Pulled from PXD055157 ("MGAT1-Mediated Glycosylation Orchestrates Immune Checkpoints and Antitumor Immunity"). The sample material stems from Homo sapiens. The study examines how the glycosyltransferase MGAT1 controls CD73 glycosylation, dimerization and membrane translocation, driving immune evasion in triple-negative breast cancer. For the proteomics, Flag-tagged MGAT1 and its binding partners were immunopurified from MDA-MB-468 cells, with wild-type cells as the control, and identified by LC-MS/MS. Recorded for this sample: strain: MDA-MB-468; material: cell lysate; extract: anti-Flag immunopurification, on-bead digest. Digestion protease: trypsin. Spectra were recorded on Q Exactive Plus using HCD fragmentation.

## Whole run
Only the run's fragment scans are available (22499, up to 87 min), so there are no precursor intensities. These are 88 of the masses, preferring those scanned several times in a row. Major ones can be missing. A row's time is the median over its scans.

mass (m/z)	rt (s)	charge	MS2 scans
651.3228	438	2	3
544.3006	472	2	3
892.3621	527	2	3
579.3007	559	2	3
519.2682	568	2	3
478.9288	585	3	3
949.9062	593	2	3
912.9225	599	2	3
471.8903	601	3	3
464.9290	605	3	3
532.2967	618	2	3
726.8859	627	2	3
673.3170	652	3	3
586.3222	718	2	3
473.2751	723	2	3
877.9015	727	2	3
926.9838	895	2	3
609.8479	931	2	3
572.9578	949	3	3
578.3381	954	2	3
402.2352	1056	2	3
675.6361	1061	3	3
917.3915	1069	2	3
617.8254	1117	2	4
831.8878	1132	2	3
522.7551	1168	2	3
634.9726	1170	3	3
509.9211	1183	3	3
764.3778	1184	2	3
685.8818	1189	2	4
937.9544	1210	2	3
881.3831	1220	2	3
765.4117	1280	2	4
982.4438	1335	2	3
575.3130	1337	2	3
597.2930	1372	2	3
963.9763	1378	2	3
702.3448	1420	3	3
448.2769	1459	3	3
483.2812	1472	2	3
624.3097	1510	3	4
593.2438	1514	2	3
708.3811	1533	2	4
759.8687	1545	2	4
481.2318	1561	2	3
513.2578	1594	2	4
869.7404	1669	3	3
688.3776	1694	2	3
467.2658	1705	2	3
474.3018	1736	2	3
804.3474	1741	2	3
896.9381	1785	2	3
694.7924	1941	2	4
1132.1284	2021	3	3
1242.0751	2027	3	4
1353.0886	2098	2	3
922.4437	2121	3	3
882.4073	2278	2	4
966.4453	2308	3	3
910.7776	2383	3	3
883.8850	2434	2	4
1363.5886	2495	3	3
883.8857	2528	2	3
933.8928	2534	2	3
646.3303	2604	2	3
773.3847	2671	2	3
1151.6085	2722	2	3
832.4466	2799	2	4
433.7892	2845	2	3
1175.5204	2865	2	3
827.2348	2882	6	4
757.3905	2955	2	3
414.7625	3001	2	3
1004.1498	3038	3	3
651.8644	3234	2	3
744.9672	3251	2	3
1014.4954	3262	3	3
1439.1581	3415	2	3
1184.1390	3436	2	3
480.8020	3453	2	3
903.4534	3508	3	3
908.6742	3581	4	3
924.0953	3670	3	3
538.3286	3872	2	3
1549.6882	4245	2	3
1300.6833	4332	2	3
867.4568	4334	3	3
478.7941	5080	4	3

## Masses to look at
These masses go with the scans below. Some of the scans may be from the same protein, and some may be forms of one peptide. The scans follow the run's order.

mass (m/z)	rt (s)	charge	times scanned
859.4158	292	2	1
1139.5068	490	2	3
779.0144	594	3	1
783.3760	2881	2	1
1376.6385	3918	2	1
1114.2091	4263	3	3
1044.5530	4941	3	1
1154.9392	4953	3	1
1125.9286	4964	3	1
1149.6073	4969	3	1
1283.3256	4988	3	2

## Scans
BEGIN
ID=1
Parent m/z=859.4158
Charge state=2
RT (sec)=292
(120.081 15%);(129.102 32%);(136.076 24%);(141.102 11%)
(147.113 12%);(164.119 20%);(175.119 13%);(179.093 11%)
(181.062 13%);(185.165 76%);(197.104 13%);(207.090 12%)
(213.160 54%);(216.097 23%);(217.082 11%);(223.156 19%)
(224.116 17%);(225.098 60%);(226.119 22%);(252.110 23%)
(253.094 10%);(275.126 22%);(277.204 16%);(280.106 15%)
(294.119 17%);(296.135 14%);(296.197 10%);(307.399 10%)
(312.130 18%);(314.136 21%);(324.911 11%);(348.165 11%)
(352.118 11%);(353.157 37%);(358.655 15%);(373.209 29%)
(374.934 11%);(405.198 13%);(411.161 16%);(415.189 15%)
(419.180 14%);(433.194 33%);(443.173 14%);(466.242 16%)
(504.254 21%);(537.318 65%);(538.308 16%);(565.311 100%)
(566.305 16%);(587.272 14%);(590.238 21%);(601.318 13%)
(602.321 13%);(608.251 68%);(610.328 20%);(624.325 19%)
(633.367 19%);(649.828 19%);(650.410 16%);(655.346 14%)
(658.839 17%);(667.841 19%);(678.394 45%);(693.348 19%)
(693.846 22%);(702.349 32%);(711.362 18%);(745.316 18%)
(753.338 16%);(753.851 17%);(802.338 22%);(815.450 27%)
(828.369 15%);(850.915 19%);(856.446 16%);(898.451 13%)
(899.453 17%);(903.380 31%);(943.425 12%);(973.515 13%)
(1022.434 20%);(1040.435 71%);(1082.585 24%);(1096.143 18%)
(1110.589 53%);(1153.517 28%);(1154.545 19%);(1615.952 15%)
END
Candidate: VLTNHIHTGHHSSMF - very strong, 99%
From: Protein arginine N-methyltransferase 5 (PRMT5, O14744)
What each peak is: 120.081 -> Imm-F | 185.165 -> a2 | 197.104 -> int(HS-CO) | 207.090 -> int(HS-H2O) | 213.160 -> b2 | 216.097 -> int(TN) | 224.116 -> int(NH-CO) | 225.098 -> int(HS) | 252.110 -> int(NH) | 275.126 -> int(HH) | 294.119 -> int(HSS-H2O) | 296.135 -> int(HTG) | 296.197 -> b3-H2O | 312.130 -> int(HSS) | 353.157 -> int(TNH) | 419.180 -> int(GHHS) | 433.194 -> int(HTGH) | 443.173 -> int(HSSM) | 466.242 -> int(LTNH) | 537.318 -> a5 | 565.311 -> b5 | 590.238 -> y5-H2O | 608.251 -> y5 | 624.325 -> b11++ | 658.839 -> b12-H2O++ | 667.841 -> b12++ | 678.394 -> b6 | 702.349 -> b13-H2O++ | 711.362 -> b13++ | 745.316 -> y6 | 753.338 -> y13++ | 802.338 -> y7 | 815.450 -> b7 | 850.915 -> precursor-NH3++ | 903.380 -> y8 | 973.515 -> b9 | 1022.434 -> y9-H2O | 1040.435 -> y9 | 1082.585 -> a10 | 1110.589 -> b10 | 1153.517 -> y10

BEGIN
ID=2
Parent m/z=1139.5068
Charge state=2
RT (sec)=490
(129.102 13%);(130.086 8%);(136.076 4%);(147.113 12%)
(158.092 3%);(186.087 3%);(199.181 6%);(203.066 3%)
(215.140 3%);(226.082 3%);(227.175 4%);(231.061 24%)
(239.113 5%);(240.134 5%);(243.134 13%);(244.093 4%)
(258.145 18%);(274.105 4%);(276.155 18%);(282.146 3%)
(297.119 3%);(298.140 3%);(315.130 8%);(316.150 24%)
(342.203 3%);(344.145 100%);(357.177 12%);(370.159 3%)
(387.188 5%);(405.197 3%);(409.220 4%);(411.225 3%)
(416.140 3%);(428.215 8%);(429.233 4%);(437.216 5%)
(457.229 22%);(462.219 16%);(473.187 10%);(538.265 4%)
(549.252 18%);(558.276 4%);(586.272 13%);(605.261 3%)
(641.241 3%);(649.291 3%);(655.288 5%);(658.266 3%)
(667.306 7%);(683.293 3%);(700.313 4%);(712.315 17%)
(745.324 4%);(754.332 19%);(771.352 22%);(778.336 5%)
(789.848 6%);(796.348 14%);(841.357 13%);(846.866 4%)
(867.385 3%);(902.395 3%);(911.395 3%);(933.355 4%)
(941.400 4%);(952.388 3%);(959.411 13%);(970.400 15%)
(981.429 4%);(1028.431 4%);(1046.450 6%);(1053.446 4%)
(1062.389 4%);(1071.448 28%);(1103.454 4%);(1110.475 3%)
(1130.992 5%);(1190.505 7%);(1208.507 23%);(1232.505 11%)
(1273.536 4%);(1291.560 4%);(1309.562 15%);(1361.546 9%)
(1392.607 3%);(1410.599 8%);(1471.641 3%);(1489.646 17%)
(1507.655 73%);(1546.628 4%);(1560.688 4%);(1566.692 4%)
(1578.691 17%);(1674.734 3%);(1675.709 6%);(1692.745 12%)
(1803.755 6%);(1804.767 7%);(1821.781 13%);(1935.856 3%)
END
Candidate: DDIIENAPTTHTEEYSGEEK - very strong, 99%
From: Protein arginine N-methyltransferase 5 (PRMT5, O14744)
What each peak is: 129.102 -> y1-H2O | 130.086 -> y1-NH3 | 136.076 -> Imm-Y | 147.113 -> y1 | 158.092 -> int(NA-CO) | 186.087 -> int(NA) | 199.181 -> int(II-CO) | 203.066 -> a2 | 215.140 -> int(IE-CO) | 226.082 -> int(EN-H2O) | 227.175 -> int(II) | 231.061 -> b2 | 239.113 -> int(TH) | 243.134 -> int(IE) | 244.093 -> int(EN) | 258.145 -> y2-H2O | 274.105 -> int(SGE) | 276.155 -> y2 | 297.119 -> int(ENA-H2O) | 315.130 -> int(ENA) | 316.150 -> a3 | 342.203 -> int(DII) | 344.145 -> b3 | 357.177 -> int(IEN) | 387.188 -> y3-H2O | 405.197 -> y3 | 428.215 -> int(IENA) | 429.233 -> a4 | 437.216 -> int(PTTH) | 457.229 -> b4 | 462.219 -> y4 | 538.265 -> int(PTTHT) | 549.252 -> y5 | 558.276 -> a5 | 586.272 -> b5 | 667.306 -> int(PTTHTE) | 683.293 -> b6-NH3 | 700.313 -> b6 | 712.315 -> y6 | 745.324 -> y13-H2O++ | 754.332 -> y13++ | 771.352 -> b7 | 789.848 -> y14++ | 841.357 -> y7 | 846.866 -> y15++ | 902.395 -> y16-H2O++ | 911.395 -> y16++ | 952.388 -> y8-H2O | 970.400 -> y8 | 1053.446 -> y9-H2O | 1071.448 -> y9 | 1130.992 -> precursor-NH3++ | 1190.505 -> y10-H2O | 1208.507 -> y10 | 1309.562 -> y11 | 1410.599 -> y12 | 1489.646 -> y13-H2O | 1507.655 -> y13 | 1560.688 -> y14-H2O | 1566.692 -> b14 | 1578.691 -> y14 | 1674.734 -> y15-H2O | 1675.709 -> y15-NH3 | 1692.745 -> y15 | 1803.755 -> y16-H2O | 1804.767 -> y16-H2O M+1 | 1821.781 -> y16

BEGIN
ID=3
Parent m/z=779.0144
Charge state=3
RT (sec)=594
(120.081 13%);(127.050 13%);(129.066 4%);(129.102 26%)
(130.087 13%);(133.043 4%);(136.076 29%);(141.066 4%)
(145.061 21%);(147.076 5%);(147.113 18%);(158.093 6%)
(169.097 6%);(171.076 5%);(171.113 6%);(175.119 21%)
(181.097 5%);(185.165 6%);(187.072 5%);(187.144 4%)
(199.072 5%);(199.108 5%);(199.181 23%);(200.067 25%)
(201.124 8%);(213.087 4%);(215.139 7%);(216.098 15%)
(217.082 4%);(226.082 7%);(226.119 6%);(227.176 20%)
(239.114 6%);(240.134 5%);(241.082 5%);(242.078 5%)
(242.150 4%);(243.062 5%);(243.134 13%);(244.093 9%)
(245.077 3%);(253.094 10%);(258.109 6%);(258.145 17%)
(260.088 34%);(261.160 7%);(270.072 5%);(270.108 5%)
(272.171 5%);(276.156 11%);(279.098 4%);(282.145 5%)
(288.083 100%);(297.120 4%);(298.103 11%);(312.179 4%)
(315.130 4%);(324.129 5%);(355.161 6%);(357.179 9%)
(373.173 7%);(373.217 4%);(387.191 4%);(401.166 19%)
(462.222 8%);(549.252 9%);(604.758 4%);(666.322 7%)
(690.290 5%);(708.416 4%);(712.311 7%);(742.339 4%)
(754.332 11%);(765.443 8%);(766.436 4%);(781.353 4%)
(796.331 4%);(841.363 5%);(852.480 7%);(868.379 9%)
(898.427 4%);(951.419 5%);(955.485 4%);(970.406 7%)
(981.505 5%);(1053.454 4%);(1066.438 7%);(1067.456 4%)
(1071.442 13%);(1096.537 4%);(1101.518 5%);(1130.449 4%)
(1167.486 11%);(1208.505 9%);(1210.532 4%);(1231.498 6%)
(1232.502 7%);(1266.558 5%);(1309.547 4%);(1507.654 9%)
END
Compared with scan 2, the neutral mass is about 57.02 Da heavier. Shared peaks include that scan's y6, y7, y8, y9, y10, y11, y13 and y13++. Shifted by that mass: that scan's b2 to 288.083, b3 to 401.166.
Candidate: (cam)-DDIIENAPTTHTEEYSGEEK - moderate, 70%; something unlisted - very weak, 30%
From: Protein arginine N-methyltransferase 5 (PRMT5, O14744), if the peptide is right
What each peak is: 129.102 -> y1-H2O | 130.087 -> y1-NH3 | 136.076 -> Imm-Y | 145.061 -> a1 | 147.113 -> y1 | 169.097 -> int(AP) | 171.113 -> int(PT-CO) | 181.097 -> int(PT-H2O) | 187.072 -> int(GE) | 199.108 -> int(PT) | 199.181 -> int(II-CO) | 215.139 -> int(IE-CO) | 216.098 -> int(EN-CO) | 226.082 -> int(EN-H2O) | 227.176 -> int(II) | 239.114 -> int(TH) | 243.134 -> int(IE) | 244.093 -> int(EN) | 258.145 -> y2-H2O | 260.088 -> a2 | 270.072 -> b2-H2O | 276.156 -> y2 | 288.083 -> b2 | 297.120 -> int(ENA-H2O) | 315.130 -> int(ENA) | 357.179 -> int(IEN) | 373.173 -> a3 | 387.191 -> y3-H2O | 401.166 -> b3 | 462.222 -> y4 | 549.252 -> y5 | 604.758 -> y10++ | 712.311 -> y6 | 754.332 -> y13++ | 841.363 -> y7 | 970.406 -> y8 | 1071.442 -> y9 | 1208.505 -> y10 | 1309.547 -> y11 | 1507.654 -> y13

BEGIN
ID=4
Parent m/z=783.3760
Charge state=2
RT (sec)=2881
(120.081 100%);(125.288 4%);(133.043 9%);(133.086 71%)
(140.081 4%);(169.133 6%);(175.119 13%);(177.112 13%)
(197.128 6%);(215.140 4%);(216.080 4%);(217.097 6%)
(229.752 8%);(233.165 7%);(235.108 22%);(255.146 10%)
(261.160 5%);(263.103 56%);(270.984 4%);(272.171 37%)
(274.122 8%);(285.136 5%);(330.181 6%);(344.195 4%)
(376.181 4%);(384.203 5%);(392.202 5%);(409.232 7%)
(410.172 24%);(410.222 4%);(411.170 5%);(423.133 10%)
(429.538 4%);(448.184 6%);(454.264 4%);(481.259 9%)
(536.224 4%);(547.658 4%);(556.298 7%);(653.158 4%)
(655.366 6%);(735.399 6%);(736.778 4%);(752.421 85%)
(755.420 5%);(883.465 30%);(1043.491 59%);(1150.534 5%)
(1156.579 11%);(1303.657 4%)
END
Candidate: FDFLC(cam)MPVFHPR - very strong, 99%
From: Protein arginine N-methyltransferase 5 (PRMT5, O14744)
What each peak is: 120.081 -> Imm-F | 133.043 -> Imm-C(cam) | 169.133 -> int(PV-CO) | 175.119 -> y1 | 197.128 -> int(PV) | 233.165 -> int(FL-CO) | 235.108 -> a2 | 255.146 -> y2-NH3 | 261.160 -> int(FL) | 263.103 -> b2 | 272.171 -> y2 | 274.122 -> int(LC(cam)) | 285.136 -> int(FH) | 344.195 -> int(PVF) | 384.203 -> int(VFH) | 392.202 -> y3-NH3 | 409.232 -> y3 | 410.172 -> b3 | 481.259 -> int(PVFH) | 556.298 -> y4 | 655.366 -> y5 | 735.399 -> y6-NH3 | 752.421 -> y6 | 883.465 -> y7 | 1043.491 -> y8 | 1156.579 -> y9 | 1303.657 -> y10

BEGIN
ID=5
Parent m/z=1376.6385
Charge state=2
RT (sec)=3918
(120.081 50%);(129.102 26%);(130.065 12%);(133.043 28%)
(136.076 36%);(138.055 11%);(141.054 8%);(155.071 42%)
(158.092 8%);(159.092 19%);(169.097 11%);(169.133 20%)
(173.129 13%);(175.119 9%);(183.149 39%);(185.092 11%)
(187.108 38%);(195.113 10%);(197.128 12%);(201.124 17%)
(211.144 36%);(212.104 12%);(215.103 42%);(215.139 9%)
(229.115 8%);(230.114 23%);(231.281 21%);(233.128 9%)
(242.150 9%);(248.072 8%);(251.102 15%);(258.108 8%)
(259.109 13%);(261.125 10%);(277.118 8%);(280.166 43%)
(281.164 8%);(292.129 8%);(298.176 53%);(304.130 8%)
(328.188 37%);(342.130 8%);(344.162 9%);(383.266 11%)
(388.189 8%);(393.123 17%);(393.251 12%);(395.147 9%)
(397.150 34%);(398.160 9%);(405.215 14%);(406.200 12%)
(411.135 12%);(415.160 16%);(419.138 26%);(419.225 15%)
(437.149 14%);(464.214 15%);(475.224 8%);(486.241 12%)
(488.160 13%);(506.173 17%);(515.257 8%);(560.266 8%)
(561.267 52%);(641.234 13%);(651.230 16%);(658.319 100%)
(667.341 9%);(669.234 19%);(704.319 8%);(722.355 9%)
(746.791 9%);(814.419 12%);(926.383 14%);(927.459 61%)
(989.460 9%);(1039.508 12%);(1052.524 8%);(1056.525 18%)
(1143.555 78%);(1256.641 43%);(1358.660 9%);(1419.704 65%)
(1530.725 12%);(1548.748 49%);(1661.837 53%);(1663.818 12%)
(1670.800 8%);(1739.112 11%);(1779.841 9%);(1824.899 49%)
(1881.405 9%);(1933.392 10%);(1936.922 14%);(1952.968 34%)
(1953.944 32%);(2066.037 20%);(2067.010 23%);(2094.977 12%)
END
Candidate: EFC(cam)SYLQYLEYLSQNRPPPNAY - very strong, 99%
From: Protein arginine N-methyltransferase 5 (PRMT5, O14744)
What each peak is: 120.081 -> Imm-F | 133.043 -> Imm-C(cam) | 136.076 -> Imm-Y | 259.109 -> b2-H2O | 277.118 -> b2 | 388.189 -> int(YLE-H2O) | 393.123 -> int(C(cam)SY-H2O) | 405.215 -> int(YLQ) | 406.200 -> int(YLE) | 411.135 -> int(C(cam)SY) | 419.138 -> b3-H2O | 437.149 -> b3 | 464.214 -> y4 | 486.241 -> int(SQNR) | 506.173 -> b4-H2O | 561.267 -> y5 | 658.319 -> y6 | 669.234 -> b5-H2O | 814.419 -> y7 | 1039.508 -> y9-NH3 | 1056.525 -> y9 | 1143.555 -> y10 | 1256.641 -> y11 | 1419.704 -> y12 | 1530.725 -> y13-H2O | 1548.748 -> y13 | 1661.837 -> y14 | 1824.899 -> y15 | 1952.968 -> y16 | 2066.037 -> y17 | 2094.977 -> b16

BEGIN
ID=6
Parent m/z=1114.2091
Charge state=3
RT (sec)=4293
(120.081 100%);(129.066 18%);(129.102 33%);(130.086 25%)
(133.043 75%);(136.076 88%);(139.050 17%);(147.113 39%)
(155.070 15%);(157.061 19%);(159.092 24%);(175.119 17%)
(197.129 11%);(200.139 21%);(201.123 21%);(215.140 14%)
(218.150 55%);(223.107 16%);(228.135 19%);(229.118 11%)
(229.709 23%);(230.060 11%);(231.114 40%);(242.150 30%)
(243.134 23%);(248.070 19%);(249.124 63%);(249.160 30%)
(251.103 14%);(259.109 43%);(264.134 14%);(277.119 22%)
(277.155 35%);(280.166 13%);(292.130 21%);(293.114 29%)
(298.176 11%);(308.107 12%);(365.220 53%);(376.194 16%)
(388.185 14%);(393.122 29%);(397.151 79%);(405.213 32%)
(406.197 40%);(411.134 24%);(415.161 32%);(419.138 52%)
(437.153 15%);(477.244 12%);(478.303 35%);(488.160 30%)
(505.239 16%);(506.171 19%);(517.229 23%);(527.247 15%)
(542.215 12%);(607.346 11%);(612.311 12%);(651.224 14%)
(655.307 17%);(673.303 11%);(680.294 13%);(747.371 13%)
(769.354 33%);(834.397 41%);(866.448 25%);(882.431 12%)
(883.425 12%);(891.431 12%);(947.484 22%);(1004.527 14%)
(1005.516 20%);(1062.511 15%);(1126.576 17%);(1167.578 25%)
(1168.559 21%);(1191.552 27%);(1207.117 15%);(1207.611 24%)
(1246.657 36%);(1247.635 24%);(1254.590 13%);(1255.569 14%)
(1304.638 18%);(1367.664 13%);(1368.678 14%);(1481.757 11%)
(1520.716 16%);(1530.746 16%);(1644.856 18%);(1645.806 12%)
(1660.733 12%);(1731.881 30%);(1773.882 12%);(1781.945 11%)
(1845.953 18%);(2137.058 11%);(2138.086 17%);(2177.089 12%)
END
Against scan 5, the neutral mass is about 588.34 Da heavier. The peaks in common include that scan's b2 and b3. Shifted by that mass: scan 5's y6 to 1246.657 (y11 here), y9 to 1644.856 (y14 here), y10 to 1731.881 (y15 here), y13 to 2137.058 (y18 here).
Candidate: EFC(cam)SYLQYLEYLSQNRPPPNAYELFAK - very strong, 99%
From: Protein arginine N-methyltransferase 5 (PRMT5, O14744)
What each peak is: 120.081 -> Imm-F | 129.102 -> y1-H2O | 130.086 -> y1-NH3 | 133.043 -> Imm-C(cam) | 136.076 -> Imm-Y | 147.113 -> y1 | 200.139 -> y2-H2O | 201.123 -> y2-NH3 | 218.150 -> y2 | 249.124 -> a2 | 259.109 -> b2-H2O | 277.119 -> b2 | 365.220 -> y3 | 388.185 -> int(YLE-H2O) | 393.122 -> int(C(cam)SY-H2O) | 405.213 -> int(YLQ) | 406.197 -> int(YLE) | 411.134 -> int(C(cam)SY) | 419.138 -> b3-H2O | 437.153 -> b3 | 477.244 -> int(PPPNA) | 478.303 -> y4 | 506.171 -> b4-H2O | 607.346 -> y5 | 866.448 -> y15++ | 1004.527 -> y17++ | 1207.117 -> y20++ | 1207.611 -> y20++ M+1 | 1246.657 -> y11 | 1644.856 -> y14 | 1731.881 -> y15 | 2137.058 -> y18

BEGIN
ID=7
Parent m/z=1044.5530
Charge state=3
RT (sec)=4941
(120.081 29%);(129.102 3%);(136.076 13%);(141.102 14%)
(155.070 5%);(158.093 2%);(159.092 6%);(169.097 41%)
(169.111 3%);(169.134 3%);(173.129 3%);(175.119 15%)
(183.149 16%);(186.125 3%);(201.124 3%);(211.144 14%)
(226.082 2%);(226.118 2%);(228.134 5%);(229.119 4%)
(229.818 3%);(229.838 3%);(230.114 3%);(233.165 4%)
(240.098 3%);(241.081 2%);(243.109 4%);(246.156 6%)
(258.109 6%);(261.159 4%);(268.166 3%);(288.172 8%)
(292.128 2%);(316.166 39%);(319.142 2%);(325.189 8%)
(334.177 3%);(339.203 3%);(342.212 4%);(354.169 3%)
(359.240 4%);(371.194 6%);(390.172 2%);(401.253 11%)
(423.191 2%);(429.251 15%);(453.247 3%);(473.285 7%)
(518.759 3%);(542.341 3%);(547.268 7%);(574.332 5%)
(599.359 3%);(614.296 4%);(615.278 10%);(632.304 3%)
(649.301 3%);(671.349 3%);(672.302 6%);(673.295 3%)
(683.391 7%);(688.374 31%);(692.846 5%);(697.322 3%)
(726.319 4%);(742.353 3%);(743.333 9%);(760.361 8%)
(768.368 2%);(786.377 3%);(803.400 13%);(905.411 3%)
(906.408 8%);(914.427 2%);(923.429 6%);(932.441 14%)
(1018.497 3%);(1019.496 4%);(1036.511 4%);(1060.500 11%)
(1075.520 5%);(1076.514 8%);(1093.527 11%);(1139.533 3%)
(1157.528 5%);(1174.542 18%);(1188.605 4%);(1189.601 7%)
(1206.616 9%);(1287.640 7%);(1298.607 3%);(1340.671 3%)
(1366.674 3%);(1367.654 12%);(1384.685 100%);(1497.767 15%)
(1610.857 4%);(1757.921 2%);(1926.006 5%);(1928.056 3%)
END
Candidate: QELNFGAYLGLPAFLLPLNQEDNTNLAR - very strong, 99%
From: Protein arginine N-methyltransferase 5 (PRMT5, O14744)
What each peak is: 120.081 -> Imm-F | 136.076 -> Imm-Y | 141.102 -> int(PA-CO) | 158.093 -> y1-NH3 | 169.097 -> int(PA) | 175.119 -> y1 | 183.149 -> int(LP-CO) | 211.144 -> int(LP) | 228.134 -> int(LN) | 230.114 -> a2 | 233.165 -> int(FL-CO) | 240.098 -> b2-H2O | 241.081 -> b2-NH3 | 243.109 -> int(NQ) | 246.156 -> y2 | 258.109 -> b2 | 261.159 -> int(FL) | 268.166 -> int(GLP) | 292.128 -> int(GAY) | 316.166 -> int(PAF) | 319.142 -> int(NFG) | 325.189 -> int(PLN) | 334.177 -> int(YLG) | 339.203 -> int(GLPA) | 342.212 -> y3-NH3 | 354.169 -> b3-NH3 | 359.240 -> y3 | 371.194 -> b3 | 429.251 -> int(LPAF) | 453.247 -> int(PLNQ) | 473.285 -> y4 | 574.332 -> y5 | 614.296 -> b5-H2O | 615.278 -> b5-NH3 | 632.304 -> b5 | 671.349 -> y6-NH3 | 672.302 -> b6-NH3 | 688.374 -> y6 | 692.846 -> y12++ | 742.353 -> b7-H2O | 743.333 -> b7-NH3 | 760.361 -> b7 | 786.377 -> y7-NH3 | 803.400 -> y7 | 905.411 -> b8-H2O | 906.408 -> b8-NH3 | 914.427 -> y8-H2O | 923.429 -> b8 | 932.441 -> y8 | 1018.497 -> b9-H2O | 1036.511 -> b9 | 1060.500 -> y9 | 1075.520 -> b10-H2O | 1076.514 -> b10-NH3 | 1093.527 -> b10 | 1157.528 -> y10-NH3 | 1174.542 -> y10 | 1188.605 -> b11-H2O | 1189.601 -> b11-NH3 | 1206.616 -> b11 | 1287.640 -> y11 | 1366.674 -> y12-H2O | 1367.654 -> y12-NH3 | 1384.685 -> y12 | 1497.767 -> y13 | 1610.857 -> y14 | 1757.921 -> y15 | 1926.006 -> y17

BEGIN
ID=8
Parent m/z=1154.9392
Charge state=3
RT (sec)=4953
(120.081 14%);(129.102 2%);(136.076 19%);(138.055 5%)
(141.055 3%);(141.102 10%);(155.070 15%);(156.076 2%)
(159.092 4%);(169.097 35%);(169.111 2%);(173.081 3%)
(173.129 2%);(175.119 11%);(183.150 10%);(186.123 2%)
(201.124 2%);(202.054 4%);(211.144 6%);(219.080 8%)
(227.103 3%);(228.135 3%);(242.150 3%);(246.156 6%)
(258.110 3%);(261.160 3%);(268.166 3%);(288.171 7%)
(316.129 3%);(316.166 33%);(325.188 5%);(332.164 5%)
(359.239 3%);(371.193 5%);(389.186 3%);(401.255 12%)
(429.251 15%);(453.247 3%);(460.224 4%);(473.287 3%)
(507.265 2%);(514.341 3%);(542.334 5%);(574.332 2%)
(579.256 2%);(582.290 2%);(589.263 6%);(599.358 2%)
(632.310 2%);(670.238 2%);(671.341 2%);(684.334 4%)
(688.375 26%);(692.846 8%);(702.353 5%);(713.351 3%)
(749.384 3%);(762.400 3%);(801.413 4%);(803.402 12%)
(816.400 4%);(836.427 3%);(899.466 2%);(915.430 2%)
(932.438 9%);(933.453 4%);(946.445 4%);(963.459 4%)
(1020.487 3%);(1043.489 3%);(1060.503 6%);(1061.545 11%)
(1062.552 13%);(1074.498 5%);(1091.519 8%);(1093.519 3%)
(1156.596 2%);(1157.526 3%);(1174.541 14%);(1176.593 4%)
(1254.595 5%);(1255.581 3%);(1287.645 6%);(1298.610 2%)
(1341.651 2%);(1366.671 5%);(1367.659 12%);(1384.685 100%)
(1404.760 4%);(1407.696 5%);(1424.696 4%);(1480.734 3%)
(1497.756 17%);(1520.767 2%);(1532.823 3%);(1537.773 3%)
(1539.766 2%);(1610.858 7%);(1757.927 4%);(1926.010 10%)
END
Relative to scan 7, the neutral mass is about 331.16 Da heavier. Shared peaks include scan 7's y10, y11, y12, y12++, y13, y14, y15 and y17. Moved by the same mass: that scan's b2 to 589.263 (b5 here), b3 to 702.353 (b6 here), b5 to 963.459 (b8 here), b7 to 1091.519 (b10 here), b8 to 1254.595 (b11 here).
Candidate: AM(ox)LQELNFGAYLGLPAFLLPLNQEDNTNLAR - very strong, 99%
From: Protein arginine N-methyltransferase 5 (PRMT5, O14744)
What each peak is: 120.081 -> Imm-F | 136.076 -> Imm-Y | 141.102 -> int(PA-CO) | 169.097 -> int(PA) | 175.119 -> y1 | 183.150 -> int(LP-CO) | 211.144 -> int(LP) | 219.080 -> b2 | 228.135 -> int(LN) | 242.150 -> int(LQ) | 246.156 -> y2 | 258.110 -> int(QE) | 261.160 -> int(FL) | 268.166 -> b3-CH4SO | 316.166 -> int(PAF) | 325.188 -> int(PLN) | 332.164 -> b3 | 359.239 -> y3 | 371.193 -> int(LQE) | 389.186 -> int(M(ox)LQ) | 429.251 -> int(LPAF) | 453.247 -> int(PLNQ) | 460.224 -> b4 | 473.287 -> y4 | 542.334 -> int(PAFLL) | 574.332 -> y5 | 579.256 -> y10-NH3++ | 582.290 -> int(PLNQE) | 589.263 -> b5 | 671.341 -> y6-NH3 | 684.334 -> b6-H2O | 688.375 -> y6 | 692.846 -> y12++ | 702.353 -> b6 | 749.384 -> y13++ | 803.402 -> y7 | 816.400 -> b7 | 899.466 -> b8-CH4SO | 915.430 -> y8-NH3 | 932.438 -> y8 | 946.445 -> b8-NH3 | 963.459 -> b8 | 1020.487 -> b9 | 1043.489 -> y9-NH3 | 1060.503 -> y9 | 1074.498 -> b10-NH3 | 1091.519 -> b10 | 1157.526 -> y10-NH3 | 1174.541 -> y10 | 1254.595 -> b11 | 1287.645 -> y11 | 1366.671 -> y12-H2O | 1367.659 -> b12 | 1384.685 -> y12 | 1424.696 -> b13 | 1480.734 -> y13-NH3 | 1497.756 -> y13 | 1520.767 -> b14-NH3 | 1537.773 -> b14 | 1610.858 -> y14 | 1757.927 -> y15 | 1926.010 -> y17

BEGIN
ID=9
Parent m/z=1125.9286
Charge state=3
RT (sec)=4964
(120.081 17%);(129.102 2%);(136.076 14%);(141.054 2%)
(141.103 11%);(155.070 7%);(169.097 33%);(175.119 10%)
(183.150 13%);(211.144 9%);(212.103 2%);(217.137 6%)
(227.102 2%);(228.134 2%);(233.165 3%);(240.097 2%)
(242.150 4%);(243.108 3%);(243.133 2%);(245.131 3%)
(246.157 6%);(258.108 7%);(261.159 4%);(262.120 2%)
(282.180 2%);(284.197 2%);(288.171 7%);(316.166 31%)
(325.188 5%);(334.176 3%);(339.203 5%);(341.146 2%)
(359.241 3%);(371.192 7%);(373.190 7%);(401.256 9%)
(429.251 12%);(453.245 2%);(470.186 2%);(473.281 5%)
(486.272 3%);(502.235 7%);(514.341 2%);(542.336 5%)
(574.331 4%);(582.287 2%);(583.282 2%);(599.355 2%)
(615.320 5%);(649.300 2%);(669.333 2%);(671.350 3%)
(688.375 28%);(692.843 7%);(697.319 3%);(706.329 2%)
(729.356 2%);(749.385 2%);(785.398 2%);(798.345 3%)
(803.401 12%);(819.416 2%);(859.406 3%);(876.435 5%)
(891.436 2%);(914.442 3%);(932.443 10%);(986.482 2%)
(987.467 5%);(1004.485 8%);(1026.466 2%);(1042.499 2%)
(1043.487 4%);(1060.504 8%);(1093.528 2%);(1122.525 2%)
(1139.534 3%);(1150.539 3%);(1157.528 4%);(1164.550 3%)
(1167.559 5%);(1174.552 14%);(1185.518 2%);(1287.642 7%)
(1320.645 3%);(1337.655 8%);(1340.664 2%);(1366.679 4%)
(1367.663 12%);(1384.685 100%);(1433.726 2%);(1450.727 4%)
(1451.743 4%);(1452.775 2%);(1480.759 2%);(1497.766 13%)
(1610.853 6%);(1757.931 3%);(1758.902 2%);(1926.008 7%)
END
Compared with scan 7, the neutral mass is about 244.13 Da heavier. The peaks in common include scan 7's y10, y11, y12, y12++, y13, y14, y15 and y17. Moved by the same mass: scan 7's b2 to 502.235 (b4 here), b3 to 615.320 (b5 here), b5 to 876.435 (b7 here), b7 to 1004.485 (b9 here), b8 to 1167.559 (b10 here).
Candidate: MLQELNFGAYLGLPAFLLPLNQEDNTNLAR - very strong, 99%
From: Protein arginine N-methyltransferase 5 (PRMT5, O14744)
What each peak is: 120.081 -> Imm-F | 136.076 -> Imm-Y | 141.103 -> int(PA-CO) | 169.097 -> int(PA) | 175.119 -> y1 | 183.150 -> int(LP-CO) | 211.144 -> int(LP) | 217.137 -> a2 | 228.134 -> int(LN) | 233.165 -> int(FL-CO) | 240.097 -> int(QE-H2O) | 242.150 -> int(LQ) | 243.108 -> int(NQ) | 243.133 -> int(EL) | 245.131 -> b2 | 246.157 -> y2 | 258.108 -> int(QE) | 261.159 -> int(FL) | 262.120 -> int(NF) | 282.180 -> int(LPA) | 284.197 -> int(LGL) | 316.166 -> int(PAF) | 325.188 -> int(PLN) | 334.176 -> int(YLG) | 339.203 -> int(GLPA) | 359.241 -> y3 | 371.192 -> int(LQE) | 373.190 -> b3 | 429.251 -> int(LPAF) | 453.245 -> int(PLNQ) | 473.281 -> y4 | 502.235 -> b4 | 542.336 -> int(PAFLL) | 574.331 -> y5 | 582.287 -> int(PLNQE) | 615.320 -> b5 | 671.350 -> y6-NH3 | 688.375 -> y6 | 692.843 -> y12++ | 697.319 -> int(PLNQED) | 729.356 -> b6 | 749.385 -> y13++ | 785.398 -> y7-H2O | 803.401 -> y7 | 859.406 -> b7-NH3 | 876.435 -> b7 | 914.442 -> y8-H2O | 932.443 -> y8 | 986.482 -> b9-H2O | 987.467 -> b9-NH3 | 1004.485 -> b9 | 1042.499 -> y9-H2O | 1043.487 -> y9-NH3 | 1060.504 -> y9 | 1150.539 -> b10-NH3 | 1157.528 -> y10-NH3 | 1167.559 -> b10 | 1174.552 -> y10 | 1287.642 -> y11 | 1320.645 -> b12-NH3 | 1337.655 -> b12 | 1366.679 -> y12-H2O | 1367.663 -> y12-NH3 | 1384.685 -> y12 | 1433.726 -> b13-NH3 | 1450.727 -> b13 | 1451.743 -> b13 M+1 | 1480.759 -> y13-NH3 | 1497.766 -> y13 | 1610.853 -> y14 | 1757.931 -> y15 | 1926.008 -> y17

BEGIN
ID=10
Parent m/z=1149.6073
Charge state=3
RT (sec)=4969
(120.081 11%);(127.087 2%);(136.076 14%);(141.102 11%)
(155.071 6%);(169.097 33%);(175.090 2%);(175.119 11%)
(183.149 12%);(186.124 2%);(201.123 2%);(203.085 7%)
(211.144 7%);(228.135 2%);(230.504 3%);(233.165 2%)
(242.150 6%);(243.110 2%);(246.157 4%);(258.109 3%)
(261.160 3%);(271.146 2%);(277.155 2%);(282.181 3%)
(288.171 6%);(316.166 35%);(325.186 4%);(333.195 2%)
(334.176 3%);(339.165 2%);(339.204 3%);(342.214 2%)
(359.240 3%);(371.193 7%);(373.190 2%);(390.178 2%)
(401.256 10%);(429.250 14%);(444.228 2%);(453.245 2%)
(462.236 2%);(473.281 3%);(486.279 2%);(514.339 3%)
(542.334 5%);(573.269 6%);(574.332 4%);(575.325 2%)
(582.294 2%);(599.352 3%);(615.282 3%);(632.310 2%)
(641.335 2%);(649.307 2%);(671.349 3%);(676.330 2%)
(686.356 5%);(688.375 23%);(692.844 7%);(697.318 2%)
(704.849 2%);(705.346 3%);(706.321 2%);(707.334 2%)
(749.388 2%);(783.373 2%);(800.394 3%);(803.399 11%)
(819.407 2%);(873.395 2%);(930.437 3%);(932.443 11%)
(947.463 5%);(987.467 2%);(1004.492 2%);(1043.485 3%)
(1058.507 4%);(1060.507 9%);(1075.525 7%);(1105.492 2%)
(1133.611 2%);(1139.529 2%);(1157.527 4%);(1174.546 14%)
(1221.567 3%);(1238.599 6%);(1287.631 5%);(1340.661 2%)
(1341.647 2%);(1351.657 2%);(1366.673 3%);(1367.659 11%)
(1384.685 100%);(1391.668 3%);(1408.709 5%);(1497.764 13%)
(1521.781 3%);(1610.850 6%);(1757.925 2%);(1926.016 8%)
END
Against scan 8, this peptide measures about 16.00 Da lighter. The peaks in common include that scan's y11, y12, y12++, y13, y13++, y14, y15 and y17. Shifted by that mass: that scan's b2 to 203.085, b3 to 316.166, b4 to 444.228, b5 to 573.269, b6 to 686.356.
Candidate: AMLQELNFGAYLGLPAFLLPLNQEDNTNLAR - very strong, 99%
From: Protein arginine N-methyltransferase 5 (PRMT5, O14744)
What each peak is: 120.081 -> Imm-F | 136.076 -> Imm-Y | 141.102 -> int(PA-CO) | 169.097 -> int(PA) | 175.090 -> a2 | 175.119 -> y1 | 183.149 -> int(LP-CO) | 203.085 -> b2 | 211.144 -> int(LP) | 228.135 -> int(LN) | 233.165 -> int(FL-CO) | 242.150 -> int(LQ) | 243.110 -> int(NQ) | 246.157 -> y2 | 258.109 -> int(QE) | 261.160 -> int(FL) | 277.155 -> int(YL) | 282.181 -> int(LPA) | 288.171 -> a3 | 316.166 -> b3 | 325.186 -> int(PLN) | 334.176 -> int(YLG) | 339.204 -> int(GLPA) | 342.214 -> y3-NH3 | 359.240 -> y3 | 371.193 -> int(LQE) | 373.190 -> int(MLQ) | 390.178 -> int(NFGA) | 429.250 -> int(LPAF) | 444.228 -> b4 | 453.245 -> int(PLNQ) | 473.281 -> y4 | 542.334 -> int(PAFLL) | 573.269 -> b5 | 574.332 -> y5 | 671.349 -> y6-NH3 | 686.356 -> b6 | 688.375 -> y6 | 692.844 -> y12++ | 697.318 -> int(PLNQED) | 749.388 -> y13++ | 783.373 -> b7-NH3 | 800.394 -> b7 | 803.399 -> y7 | 930.437 -> b8-NH3 | 932.443 -> y8 | 947.463 -> b8 | 987.467 -> b9-NH3 | 1004.492 -> b9 | 1043.485 -> y9-NH3 | 1058.507 -> b10-NH3 | 1060.507 -> y9 | 1075.525 -> b10 | 1157.527 -> y10-NH3 | 1174.546 -> y10 | 1221.567 -> b11-NH3 | 1238.599 -> b11 | 1287.631 -> y11 | 1366.673 -> y12-H2O | 1367.659 -> y12-NH3 | 1384.685 -> y12 | 1391.668 -> b13-NH3 | 1497.764 -> y13 | 1521.781 -> b14 | 1610.850 -> y14 | 1757.925 -> y15 | 1926.016 -> y17

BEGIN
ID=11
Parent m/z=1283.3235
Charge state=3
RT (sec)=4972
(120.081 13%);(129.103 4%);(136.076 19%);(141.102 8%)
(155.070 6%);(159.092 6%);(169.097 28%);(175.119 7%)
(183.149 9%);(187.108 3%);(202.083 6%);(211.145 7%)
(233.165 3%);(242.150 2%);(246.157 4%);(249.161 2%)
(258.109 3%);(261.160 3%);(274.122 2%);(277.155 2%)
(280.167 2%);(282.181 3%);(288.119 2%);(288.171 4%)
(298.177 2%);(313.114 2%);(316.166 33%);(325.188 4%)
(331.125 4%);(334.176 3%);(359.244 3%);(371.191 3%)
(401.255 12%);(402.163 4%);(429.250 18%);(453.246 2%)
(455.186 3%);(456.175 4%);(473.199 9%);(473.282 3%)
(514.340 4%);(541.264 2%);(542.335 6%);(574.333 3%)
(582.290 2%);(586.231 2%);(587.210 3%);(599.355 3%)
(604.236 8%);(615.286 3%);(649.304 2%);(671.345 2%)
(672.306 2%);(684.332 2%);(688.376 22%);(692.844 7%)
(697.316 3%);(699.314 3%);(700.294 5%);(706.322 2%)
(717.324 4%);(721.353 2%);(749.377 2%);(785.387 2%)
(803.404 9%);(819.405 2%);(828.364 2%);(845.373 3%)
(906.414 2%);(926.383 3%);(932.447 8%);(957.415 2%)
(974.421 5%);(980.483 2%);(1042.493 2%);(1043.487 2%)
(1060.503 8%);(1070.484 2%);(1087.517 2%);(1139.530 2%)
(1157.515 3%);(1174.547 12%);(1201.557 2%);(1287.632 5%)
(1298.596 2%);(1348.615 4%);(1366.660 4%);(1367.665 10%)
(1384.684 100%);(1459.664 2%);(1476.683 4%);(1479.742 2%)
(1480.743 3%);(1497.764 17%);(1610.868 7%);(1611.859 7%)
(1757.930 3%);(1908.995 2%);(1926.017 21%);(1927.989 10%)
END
Against scan 10, the neutral mass is about 401.15 Da heavier. The peaks in common include that scan's y10, y11, y12, y12++, y13, y14, y15 and y17. Moved by the same mass: that scan's b2 to 604.236 (b6 here), b3 to 717.324 (b7 here), b4 to 845.373 (b8 here), b5 to 974.421 (b9 here), b6 to 1087.517 (b10 here).
Candidate: NSEAAMLQELNFGAYLGLPAFLLPLNQEDNTNLAR - very strong, 99%
From: Protein arginine N-methyltransferase 5 (PRMT5, O14744)
What each peak is: 120.081 -> Imm-F | 136.076 -> Imm-Y | 141.102 -> int(PA-CO) | 169.097 -> int(PA) | 175.119 -> y1 | 183.149 -> int(LP-CO) | 202.083 -> b2 | 211.145 -> int(LP) | 233.165 -> int(FL-CO) | 242.150 -> int(LQ) | 246.157 -> y2 | 249.161 -> int(YL-CO) | 258.109 -> int(QE) | 261.160 -> int(FL) | 274.122 -> int(AAM) | 277.155 -> int(YL) | 282.181 -> int(LPA) | 288.119 -> int(SEA) | 313.114 -> b3-H2O | 316.166 -> int(PAF) | 325.188 -> int(PLN) | 331.125 -> b3 | 334.176 -> int(YLG) | 359.244 -> y3 | 371.191 -> int(LQE) | 402.163 -> b4 | 429.250 -> int(LPAF) | 453.246 -> int(PLNQ) | 455.186 -> b5-H2O | 456.175 -> b5-NH3 | 473.199 -> b5 | 473.282 -> y4 | 542.335 -> int(PAFLL) | 574.333 -> y5 | 582.290 -> int(PLNQE) | 586.231 -> b6-H2O | 587.210 -> b6-NH3 | 604.236 -> b6 | 671.345 -> y6-NH3 | 684.332 -> y12-NH3++ | 688.376 -> y6 | 692.844 -> y12++ | 697.316 -> int(PLNQED) | 699.314 -> b7-H2O | 700.294 -> b7-NH3 | 717.324 -> b7 | 785.387 -> y7-H2O | 803.404 -> y7 | 828.364 -> b8-NH3 | 845.373 -> b8 | 932.447 -> y8 | 974.421 -> b9 | 1042.493 -> y9-H2O | 1043.487 -> y9-NH3 | 1060.503 -> y9 | 1070.484 -> b10-NH3 | 1087.517 -> b10 | 1157.515 -> y10-NH3 | 1174.547 -> y10 | 1201.557 -> b11 | 1287.632 -> y11 | 1348.615 -> b12 | 1366.660 -> y12-H2O | 1367.665 -> y12-NH3 | 1384.684 -> y12 | 1459.664 -> b14-NH3 | 1476.683 -> b14 | 1479.742 -> y13-H2O | 1480.743 -> y13-NH3 | 1497.764 -> y13 | 1610.868 -> y14 | 1611.859 -> y14 M+1 | 1757.930 -> y15 | 1908.995 -> y17-NH3 | 1926.017 -> y17

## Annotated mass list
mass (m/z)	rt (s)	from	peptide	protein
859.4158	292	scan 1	VLTNHIHTGHHSSMF	PRMT5
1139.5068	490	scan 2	DDIIENAPTTHTEEYSGEEK	PRMT5
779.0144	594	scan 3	(cam)-DDIIENAPTTHTEEYSGEEK (uncertain)	PRMT5, if the peptide is right
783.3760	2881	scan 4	FDFLC(cam)MPVFHPR	PRMT5
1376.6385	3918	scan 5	EFC(cam)SYLQYLEYLSQNRPPPNAY	PRMT5
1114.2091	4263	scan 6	EFC(cam)SYLQYLEYLSQNRPPPNAYELFAK	PRMT5
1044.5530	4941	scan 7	QELNFGAYLGLPAFLLPLNQEDNTNLAR	PRMT5
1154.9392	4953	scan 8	AM(ox)LQELNFGAYLGLPAFLLPLNQEDNTNLAR	PRMT5
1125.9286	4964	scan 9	MLQELNFGAYLGLPAFLLPLNQEDNTNLAR	PRMT5
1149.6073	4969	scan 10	AMLQELNFGAYLGLPAFLLPLNQEDNTNLAR	PRMT5
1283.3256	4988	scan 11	NSEAAMLQELNFGAYLGLPAFLLPLNQEDNTNLAR	PRMT5

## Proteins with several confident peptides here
- Scans 1, 2, 4, 5, 6, 7, 8, 9, 10 and 11: 9 peptides of Protein arginine N-methyltransferase 5 (PRMT5, O14744). These scans cover residues 38-49, 102-151, 165-184 and 276-302 of its 637 residues. Scan 3 may belong here too.